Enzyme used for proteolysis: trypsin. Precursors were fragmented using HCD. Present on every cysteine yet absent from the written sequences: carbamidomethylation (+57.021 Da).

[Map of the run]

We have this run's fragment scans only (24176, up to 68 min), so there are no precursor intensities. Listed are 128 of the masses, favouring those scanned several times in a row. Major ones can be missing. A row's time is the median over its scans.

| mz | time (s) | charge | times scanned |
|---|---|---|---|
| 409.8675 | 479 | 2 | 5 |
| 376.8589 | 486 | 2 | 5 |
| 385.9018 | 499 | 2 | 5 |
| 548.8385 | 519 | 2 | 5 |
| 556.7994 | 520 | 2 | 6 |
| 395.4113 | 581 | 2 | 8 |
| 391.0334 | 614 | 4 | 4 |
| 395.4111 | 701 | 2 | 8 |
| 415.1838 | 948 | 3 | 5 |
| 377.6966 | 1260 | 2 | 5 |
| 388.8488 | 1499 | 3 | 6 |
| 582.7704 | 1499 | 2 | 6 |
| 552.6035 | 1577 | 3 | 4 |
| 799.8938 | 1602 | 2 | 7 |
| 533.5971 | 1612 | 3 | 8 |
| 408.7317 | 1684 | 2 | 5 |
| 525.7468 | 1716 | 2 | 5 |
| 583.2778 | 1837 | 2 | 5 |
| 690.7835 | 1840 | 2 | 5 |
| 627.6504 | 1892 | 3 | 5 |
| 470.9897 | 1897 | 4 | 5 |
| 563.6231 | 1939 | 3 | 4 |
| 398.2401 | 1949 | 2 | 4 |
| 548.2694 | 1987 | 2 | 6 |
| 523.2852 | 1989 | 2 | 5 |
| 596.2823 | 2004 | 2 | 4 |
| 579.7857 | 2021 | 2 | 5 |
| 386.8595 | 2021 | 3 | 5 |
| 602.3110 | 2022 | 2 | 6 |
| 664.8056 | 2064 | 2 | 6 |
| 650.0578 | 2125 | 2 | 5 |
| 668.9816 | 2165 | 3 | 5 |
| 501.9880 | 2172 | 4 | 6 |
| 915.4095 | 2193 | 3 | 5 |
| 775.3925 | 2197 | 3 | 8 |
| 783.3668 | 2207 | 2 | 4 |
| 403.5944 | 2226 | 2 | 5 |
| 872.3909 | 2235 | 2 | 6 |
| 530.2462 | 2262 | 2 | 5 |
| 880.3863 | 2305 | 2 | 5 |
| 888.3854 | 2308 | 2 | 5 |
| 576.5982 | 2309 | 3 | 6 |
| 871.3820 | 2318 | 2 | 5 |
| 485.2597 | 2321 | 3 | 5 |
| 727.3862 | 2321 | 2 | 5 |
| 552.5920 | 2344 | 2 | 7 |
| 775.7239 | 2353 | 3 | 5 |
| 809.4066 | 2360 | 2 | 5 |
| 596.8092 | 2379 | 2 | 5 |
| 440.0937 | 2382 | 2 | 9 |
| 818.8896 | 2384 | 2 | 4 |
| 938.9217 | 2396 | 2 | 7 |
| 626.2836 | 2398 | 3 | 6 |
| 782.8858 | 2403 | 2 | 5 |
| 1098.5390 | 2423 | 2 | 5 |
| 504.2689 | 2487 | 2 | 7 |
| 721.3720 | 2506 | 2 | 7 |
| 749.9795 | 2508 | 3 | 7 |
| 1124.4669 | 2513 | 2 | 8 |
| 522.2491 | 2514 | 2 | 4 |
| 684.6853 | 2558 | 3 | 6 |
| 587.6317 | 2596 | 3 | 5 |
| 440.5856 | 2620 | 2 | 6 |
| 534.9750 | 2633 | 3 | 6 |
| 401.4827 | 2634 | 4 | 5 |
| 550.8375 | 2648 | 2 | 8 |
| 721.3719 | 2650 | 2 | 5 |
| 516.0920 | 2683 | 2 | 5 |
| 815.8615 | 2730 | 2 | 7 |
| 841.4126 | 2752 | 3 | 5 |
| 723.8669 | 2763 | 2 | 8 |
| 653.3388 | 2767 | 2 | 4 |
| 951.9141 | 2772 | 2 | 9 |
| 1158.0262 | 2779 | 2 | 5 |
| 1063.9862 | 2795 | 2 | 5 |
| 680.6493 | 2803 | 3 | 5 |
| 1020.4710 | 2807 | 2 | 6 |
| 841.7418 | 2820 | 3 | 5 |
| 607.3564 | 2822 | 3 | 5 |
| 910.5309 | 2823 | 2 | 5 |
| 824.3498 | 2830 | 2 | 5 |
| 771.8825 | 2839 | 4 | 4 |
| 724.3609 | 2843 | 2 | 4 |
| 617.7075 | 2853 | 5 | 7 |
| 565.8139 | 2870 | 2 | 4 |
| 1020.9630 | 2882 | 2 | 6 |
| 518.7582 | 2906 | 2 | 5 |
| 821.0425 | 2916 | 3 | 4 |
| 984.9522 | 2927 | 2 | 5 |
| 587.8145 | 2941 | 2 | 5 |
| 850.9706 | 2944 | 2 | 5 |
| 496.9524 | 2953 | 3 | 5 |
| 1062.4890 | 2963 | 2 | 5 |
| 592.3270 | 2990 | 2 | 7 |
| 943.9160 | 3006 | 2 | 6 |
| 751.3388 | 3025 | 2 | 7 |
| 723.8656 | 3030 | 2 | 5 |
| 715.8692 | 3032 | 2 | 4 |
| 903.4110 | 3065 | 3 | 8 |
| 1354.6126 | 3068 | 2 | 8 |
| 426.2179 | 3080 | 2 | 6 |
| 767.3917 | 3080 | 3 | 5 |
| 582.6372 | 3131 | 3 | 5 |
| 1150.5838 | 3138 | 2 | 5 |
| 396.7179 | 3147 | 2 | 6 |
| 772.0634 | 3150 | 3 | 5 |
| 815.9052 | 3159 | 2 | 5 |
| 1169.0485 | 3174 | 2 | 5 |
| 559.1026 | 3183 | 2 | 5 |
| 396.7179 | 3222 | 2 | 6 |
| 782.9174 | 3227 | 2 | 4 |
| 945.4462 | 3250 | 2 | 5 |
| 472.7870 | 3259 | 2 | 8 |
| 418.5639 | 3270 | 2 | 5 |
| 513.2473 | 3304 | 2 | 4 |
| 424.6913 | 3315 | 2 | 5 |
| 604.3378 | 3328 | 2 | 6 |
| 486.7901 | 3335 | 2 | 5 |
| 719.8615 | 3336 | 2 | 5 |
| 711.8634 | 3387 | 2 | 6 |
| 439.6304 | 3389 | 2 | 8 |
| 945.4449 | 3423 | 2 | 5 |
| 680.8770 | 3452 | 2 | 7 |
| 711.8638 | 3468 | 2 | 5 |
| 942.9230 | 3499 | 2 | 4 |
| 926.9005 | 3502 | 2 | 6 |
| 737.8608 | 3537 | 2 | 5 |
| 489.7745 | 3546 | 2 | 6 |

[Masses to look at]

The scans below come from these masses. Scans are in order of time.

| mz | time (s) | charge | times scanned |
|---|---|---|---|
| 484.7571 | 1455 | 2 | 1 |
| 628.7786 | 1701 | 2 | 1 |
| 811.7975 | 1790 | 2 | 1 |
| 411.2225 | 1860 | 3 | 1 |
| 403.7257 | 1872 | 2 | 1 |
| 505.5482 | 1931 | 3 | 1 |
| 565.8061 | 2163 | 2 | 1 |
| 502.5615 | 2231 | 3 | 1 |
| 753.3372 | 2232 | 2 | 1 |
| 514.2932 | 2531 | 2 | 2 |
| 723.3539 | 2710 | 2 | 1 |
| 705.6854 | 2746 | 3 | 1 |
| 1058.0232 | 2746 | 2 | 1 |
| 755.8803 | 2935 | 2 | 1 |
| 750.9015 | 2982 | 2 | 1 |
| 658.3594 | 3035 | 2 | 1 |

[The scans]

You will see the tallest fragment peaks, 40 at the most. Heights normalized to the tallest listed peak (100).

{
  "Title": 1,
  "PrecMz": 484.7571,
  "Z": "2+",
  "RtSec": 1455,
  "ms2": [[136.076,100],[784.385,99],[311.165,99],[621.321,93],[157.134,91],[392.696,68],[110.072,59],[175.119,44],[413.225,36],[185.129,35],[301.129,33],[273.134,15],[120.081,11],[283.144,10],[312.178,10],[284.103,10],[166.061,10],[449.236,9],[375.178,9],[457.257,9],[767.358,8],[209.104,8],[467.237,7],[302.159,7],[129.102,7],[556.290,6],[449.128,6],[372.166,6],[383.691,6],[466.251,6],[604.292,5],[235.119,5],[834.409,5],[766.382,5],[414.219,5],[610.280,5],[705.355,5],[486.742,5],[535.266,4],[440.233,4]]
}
First choice: AIYHATHR
Assignment confidence: firm, 99%
Not ruled out: none
Annotation:
y1 175.119
y2 312.178
y3 413.225
y5 621.321
y5++ 311.165
y6 784.385
y6++ 392.696
y7++ 449.236
b2 185.129
b5 556.290
y4-H2O 466.251
y5-NH3 604.292
y5-H2O++ 302.159
y6-H2O 766.382
y6-NH3 767.358
y6-H2O++ 383.691
y7-H2O++ 440.233
b4-H2O 467.237
a2 157.134
int HA 209.104
int YH-CO 273.134
int YH 301.129
int YHA 372.166
Imm-H 110.072
Imm-Y 136.076

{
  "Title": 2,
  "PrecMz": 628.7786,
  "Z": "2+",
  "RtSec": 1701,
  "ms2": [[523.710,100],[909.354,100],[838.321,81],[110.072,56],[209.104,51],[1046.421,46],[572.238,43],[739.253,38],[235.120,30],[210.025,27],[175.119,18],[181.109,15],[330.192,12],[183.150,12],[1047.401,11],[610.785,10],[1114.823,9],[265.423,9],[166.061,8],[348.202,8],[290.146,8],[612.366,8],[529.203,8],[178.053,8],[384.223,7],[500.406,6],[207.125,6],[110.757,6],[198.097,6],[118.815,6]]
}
First choice: LPHAVCCEDR
Assignment confidence: firm, 99%
Not ruled out: none
Annotation:
y1 175.119
y2 290.146
y5 739.253
y6 838.321
y7 909.354
y8 1046.421
y8++ 523.710
y9++ 572.238
b3 348.202
b3-H2O 330.192
a2 183.150
int HA-CO 181.109
int PH-CO 207.125
int HA 209.104
int PH 235.120
Imm-H 110.072

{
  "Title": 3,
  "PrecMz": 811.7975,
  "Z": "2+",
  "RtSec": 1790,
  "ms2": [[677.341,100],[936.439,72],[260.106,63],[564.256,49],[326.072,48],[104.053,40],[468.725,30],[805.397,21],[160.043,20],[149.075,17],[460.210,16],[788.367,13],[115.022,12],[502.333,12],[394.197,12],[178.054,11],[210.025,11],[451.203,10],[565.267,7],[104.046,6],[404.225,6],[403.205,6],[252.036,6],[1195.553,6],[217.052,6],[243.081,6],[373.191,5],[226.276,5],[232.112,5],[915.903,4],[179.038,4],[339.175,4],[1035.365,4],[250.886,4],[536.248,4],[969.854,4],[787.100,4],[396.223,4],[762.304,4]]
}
First choice: no reliable match

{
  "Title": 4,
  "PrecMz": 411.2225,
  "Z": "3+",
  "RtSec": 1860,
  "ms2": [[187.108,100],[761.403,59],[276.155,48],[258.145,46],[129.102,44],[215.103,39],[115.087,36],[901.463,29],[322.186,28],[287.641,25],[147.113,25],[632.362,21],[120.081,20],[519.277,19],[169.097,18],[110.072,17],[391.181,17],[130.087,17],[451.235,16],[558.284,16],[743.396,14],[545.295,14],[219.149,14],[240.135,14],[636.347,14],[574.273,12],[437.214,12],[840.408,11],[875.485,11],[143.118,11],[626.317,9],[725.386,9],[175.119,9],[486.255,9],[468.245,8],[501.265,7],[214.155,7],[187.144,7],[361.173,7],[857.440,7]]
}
First choice: VDVR[Deamidated]EIKDEK
Assignment confidence: good, 90%
Not ruled out: none
Annotation:
y1 147.113
y2 276.155
y3 391.181
y4 519.277
y5 632.362
y6 761.403
b2 215.103
y1-H2O 129.102
y1-NH3 130.087
y2-H2O 258.145
y4-H2O 501.265
y6-H2O 743.396
y7-NH3 901.463
y7-NH3++ 451.235
y9-NH3++ 558.284
a2 187.108
int EIKD 486.255

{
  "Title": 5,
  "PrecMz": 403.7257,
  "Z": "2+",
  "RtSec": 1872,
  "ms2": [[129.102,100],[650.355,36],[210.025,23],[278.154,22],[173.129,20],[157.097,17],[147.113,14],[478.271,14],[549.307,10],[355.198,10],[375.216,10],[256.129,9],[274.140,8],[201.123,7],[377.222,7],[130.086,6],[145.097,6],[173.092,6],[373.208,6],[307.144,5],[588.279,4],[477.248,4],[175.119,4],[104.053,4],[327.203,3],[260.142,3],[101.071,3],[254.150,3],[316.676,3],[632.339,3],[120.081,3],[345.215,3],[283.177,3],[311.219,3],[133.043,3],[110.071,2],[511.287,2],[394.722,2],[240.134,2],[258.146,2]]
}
First choice: GVTATVMK
Assignment confidence: firm, 99%
Not ruled out: none
Annotation:
y1 147.113
y2 278.154
y3 377.222
y4 478.271
y5 549.307
y6 650.355
y7++ 375.216
b2 157.097
b3 258.146
y1-NH3 130.086
y2-H2O 260.142
y6-H2O 632.339
y6-H2O++ 316.676
b3-H2O 240.134
b6-H2O 511.287
a2 129.102
precursor-H2O++ 394.722
int TA-CO 145.097
int TA 173.092
int VT-CO 173.129
int VT 201.123
int TAT-H2O 256.129
int TAT 274.140
int VTAT 373.208
Imm-M 104.053

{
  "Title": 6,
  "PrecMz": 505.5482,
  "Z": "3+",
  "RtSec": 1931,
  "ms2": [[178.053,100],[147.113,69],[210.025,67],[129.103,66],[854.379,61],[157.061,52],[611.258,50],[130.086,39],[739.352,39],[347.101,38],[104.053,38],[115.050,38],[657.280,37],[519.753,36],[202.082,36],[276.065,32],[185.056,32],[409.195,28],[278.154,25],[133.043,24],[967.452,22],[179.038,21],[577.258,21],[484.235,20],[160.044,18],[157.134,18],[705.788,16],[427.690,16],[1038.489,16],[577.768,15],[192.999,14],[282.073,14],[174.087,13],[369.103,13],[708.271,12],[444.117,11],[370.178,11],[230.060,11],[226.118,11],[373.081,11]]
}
First choice: SNCDAIDKSDMMK
Assignment confidence: firm, 99%
Not ruled out: none
Annotation:
y1 147.113
y2 278.154
y3 409.195
y5 611.258
y6 739.352
y6++ 370.178
y7 854.379
y7++ 427.690
y8 967.452
y8++ 484.235
y9 1038.489
y9++ 519.753
y10++ 577.258
y11++ 657.280
b2 202.082
y1-H2O 129.103
y1-NH3 130.086
y12-NH3++ 705.788
b2-NH3 185.056
a2 174.087
int CD 276.065
int CDA 347.101
Imm-M 104.053
Imm-C(cam) 133.043

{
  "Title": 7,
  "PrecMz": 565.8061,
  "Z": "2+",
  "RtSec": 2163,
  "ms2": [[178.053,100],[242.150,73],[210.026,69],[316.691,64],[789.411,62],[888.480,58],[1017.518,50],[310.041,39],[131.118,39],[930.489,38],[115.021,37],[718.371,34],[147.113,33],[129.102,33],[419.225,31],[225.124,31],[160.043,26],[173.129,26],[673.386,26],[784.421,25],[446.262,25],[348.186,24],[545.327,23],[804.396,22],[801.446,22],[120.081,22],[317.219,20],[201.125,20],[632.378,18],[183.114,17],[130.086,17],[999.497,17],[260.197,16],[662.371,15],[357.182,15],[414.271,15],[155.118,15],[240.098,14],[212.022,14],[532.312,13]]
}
First choice: LSEQQVEGLK
Assignment confidence: firm, 99%
Not ruled out: none
Annotation:
y1 147.113
y2 260.197
y3 317.219
y4 446.262
y5 545.327
y6 673.386
y7 801.446
y8 930.489
y9 1017.518
b2 201.125
y1-H2O 129.102
y1-NH3 130.086
y7-NH3 784.421
b2-H2O 183.114
a2 173.129

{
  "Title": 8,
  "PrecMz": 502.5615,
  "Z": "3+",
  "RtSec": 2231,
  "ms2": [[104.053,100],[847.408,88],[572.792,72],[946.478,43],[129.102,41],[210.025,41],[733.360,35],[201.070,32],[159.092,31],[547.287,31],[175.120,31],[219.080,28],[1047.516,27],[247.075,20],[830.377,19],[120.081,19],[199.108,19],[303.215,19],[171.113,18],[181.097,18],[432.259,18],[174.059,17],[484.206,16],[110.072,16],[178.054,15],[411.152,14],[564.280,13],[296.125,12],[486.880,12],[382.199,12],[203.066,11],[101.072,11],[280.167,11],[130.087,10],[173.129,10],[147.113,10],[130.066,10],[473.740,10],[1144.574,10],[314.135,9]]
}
First choice: MDDPTVNWDEKR
Assignment confidence: firm, 99%
Not ruled out: none
Annotation:
y1 175.120
y2 303.215
y3 432.259
y4 547.287
y5 733.360
y6 847.408
y7 946.478
y7++ 473.740
y8 1047.516
y9 1144.574
y9++ 572.792
y9+++ 382.199
b2 247.075
y6-NH3 830.377
y9-NH3++ 564.280
a2 219.080
int PT-CO 171.113
int PT-H2O 181.097
int PT 199.108
int DPT-H2O 296.125
int DPT 314.135
Imm-M 104.053
Imm-W 159.092

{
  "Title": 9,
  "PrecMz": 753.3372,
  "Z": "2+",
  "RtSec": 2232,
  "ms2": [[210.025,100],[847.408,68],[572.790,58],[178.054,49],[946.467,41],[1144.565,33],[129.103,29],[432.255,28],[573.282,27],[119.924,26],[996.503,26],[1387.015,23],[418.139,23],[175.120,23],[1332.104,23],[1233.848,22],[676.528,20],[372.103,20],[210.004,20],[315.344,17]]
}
The same neutral mass as scan 8, in a different charge state and at about the same time. The peaks in common include scan 8's y1, y3, y6, y7, y9 and y9++.
First choice: MDDPTVNWDEKR
Assignment confidence: good, 90%
Not ruled out: none
Annotation:
y1 175.120
y3 432.255
y6 847.408
y7 946.467
y9 1144.565
y9++ 572.790

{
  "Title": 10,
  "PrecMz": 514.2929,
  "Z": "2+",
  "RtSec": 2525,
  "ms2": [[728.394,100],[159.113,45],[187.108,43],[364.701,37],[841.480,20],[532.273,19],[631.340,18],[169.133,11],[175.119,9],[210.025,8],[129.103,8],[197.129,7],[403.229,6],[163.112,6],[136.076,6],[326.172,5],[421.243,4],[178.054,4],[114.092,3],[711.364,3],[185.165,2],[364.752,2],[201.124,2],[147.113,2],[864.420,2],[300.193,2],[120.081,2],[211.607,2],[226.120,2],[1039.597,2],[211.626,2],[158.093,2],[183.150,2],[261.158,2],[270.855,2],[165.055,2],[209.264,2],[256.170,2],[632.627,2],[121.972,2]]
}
First choice: SVLPVEVER
Assignment confidence: firm, 99%
Not ruled out: none
Annotation:
y1 175.119
y3 403.229
y4 532.273
y5 631.340
y6 728.394
y6++ 364.701
y7 841.480
y7++ 421.243
b2 187.108
b3 300.193
y1-NH3 158.093
y6-NH3 711.364
a2 159.113
int PV-CO 169.133
int PV 197.129
int PVE 326.172

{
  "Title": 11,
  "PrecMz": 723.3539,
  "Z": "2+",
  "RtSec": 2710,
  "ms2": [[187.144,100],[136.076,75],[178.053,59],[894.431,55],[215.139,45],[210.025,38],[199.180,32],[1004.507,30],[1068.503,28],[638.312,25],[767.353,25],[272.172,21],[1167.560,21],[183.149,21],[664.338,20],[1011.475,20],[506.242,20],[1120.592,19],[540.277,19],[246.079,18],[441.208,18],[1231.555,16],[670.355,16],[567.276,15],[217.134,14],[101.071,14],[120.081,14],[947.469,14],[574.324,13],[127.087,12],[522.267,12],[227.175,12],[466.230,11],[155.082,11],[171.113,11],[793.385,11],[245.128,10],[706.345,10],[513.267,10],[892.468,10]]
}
First choice: TLYGPFEATATM[Oxidation]K
Assignment confidence: firm, 99%
Not ruled out: none
Annotation:
y4 466.230
y5 567.276
y6 638.312
y7 767.353
y9 1011.475
y9++ 506.242
y10 1068.503
y11 1231.555
b2 215.139
y11-CH4SO 1167.560
a2 187.144
int GP-CO 127.087
int GP 155.082
int PF-CO 217.134
int PF 245.128
Imm-F 120.081
Imm-Y 136.076

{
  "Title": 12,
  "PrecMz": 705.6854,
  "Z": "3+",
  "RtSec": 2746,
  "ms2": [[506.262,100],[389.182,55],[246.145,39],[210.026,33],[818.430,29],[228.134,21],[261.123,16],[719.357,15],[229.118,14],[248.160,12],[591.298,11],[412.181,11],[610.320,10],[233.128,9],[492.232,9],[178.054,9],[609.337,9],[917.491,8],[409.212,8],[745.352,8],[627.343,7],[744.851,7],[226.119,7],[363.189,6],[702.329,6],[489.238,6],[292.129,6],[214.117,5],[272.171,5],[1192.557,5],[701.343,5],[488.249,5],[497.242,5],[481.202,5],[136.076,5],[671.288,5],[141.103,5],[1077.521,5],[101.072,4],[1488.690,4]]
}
First choice: VNTGAALPAGADCVVQVEDTK
Assignment confidence: firm, 99%
Not ruled out: none
Annotation:
y2 248.160
y3 363.189
y4 492.232
y5 591.298
y6 719.357
y7 818.430
y8 917.491
y9 1077.521
y10 1192.557
y14 1488.690
y14++ 744.851
b2 214.117
b7 627.343
y6-H2O 701.343
y6-NH3 702.329
b6-NH3 497.242
b7-H2O 609.337
b7-NH3 610.320
int PAG 226.119
int PAGAD 412.181
Imm-Q 101.072
y14++ isotope 745.352

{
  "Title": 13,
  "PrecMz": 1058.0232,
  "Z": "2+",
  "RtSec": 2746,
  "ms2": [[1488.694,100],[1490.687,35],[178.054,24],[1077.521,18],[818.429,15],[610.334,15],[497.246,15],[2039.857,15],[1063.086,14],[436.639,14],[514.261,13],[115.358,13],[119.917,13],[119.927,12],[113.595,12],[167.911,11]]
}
The same neutral mass as scan 12, in a different charge state and at about the same time. The peaks in common include that scan's y7, y9 and y14.
First choice: VNTGAALPAGADCVVQVEDTK
Assignment confidence: tentative, 60%
Not ruled out: other (tentative, 40%)
Annotation:
y7 818.429
y9 1077.521
y14 1488.694
b6 514.261

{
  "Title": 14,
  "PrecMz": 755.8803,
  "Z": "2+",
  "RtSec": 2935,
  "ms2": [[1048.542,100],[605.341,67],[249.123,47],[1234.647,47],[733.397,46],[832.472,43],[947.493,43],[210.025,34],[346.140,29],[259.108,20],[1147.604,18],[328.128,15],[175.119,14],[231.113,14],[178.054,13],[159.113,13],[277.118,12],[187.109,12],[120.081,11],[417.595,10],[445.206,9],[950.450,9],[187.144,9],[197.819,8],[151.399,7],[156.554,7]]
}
First choice: EFSVTDVQPYAVR
Assignment confidence: firm, 99%
Not ruled out: none
Annotation:
y1 175.119
y5 605.341
y6 733.397
y7 832.472
y8 947.493
y9 1048.542
y10 1147.604
y11 1234.647
b2 277.118
b2-H2O 259.108
b3-H2O 346.140
b4-H2O 445.206
a2 249.123
int SV-CO 159.113
int SV 187.109
Imm-F 120.081

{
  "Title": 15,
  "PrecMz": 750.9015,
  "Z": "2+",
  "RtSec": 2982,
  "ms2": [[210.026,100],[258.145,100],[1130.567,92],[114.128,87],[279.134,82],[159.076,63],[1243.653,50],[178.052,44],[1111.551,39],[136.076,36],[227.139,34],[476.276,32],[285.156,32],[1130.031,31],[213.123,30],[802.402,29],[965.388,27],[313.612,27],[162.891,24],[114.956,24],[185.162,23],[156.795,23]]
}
First choice: SAVLGTAVYYTIDK
Assignment confidence: good, 90%
Not ruled out: none
Annotation:
y4 476.276
y6 802.402
y10 1130.567
y11 1243.653
b2 159.076
b3 258.145
Imm-Y 136.076

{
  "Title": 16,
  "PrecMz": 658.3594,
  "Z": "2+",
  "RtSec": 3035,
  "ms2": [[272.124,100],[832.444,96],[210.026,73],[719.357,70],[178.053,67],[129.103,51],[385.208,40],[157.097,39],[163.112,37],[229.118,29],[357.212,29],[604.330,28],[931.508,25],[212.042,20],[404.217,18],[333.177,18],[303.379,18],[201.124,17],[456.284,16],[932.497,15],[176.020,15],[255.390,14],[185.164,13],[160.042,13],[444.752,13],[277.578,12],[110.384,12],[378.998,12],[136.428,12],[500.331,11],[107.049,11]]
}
First choice: GVDLVLN[Deamidated]SLAADK
Assignment confidence: firm, 99%
Not ruled out: none
Annotation:
y3 333.177
y4 404.217
y6 604.330
y7 719.357
y8 832.444
y9 931.508
b2 157.097
b3 272.124
b4 385.208
a2 129.103
a4 357.212
int SL 201.124
int DL 229.118

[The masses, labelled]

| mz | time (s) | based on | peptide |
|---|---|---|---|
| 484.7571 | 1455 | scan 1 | AIYHATHR |
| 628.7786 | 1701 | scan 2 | LPHAVCCEDR |
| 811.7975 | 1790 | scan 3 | unlabelled |
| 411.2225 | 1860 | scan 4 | VDVR[Deamidated]EIKDEK |
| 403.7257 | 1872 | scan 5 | GVTATVMK |
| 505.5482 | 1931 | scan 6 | SNCDAIDKSDMMK |
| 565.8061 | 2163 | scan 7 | LSEQQVEGLK |
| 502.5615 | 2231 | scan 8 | MDDPTVNWDEKR |
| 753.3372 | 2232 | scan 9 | MDDPTVNWDEKR |
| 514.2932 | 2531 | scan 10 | SVLPVEVER |
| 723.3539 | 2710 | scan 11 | TLYGPFEATATM[Oxidation]K |
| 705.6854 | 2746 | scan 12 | VNTGAALPAGADCVVQVEDTK |
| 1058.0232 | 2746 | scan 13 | VNTGAALPAGADCVVQVEDTK (uncertain) |
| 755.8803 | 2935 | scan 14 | EFSVTDVQPYAVR |
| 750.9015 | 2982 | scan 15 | SAVLGTAVYYTIDK |
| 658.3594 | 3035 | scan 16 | GVDLVLN[Deamidated]SLAADK |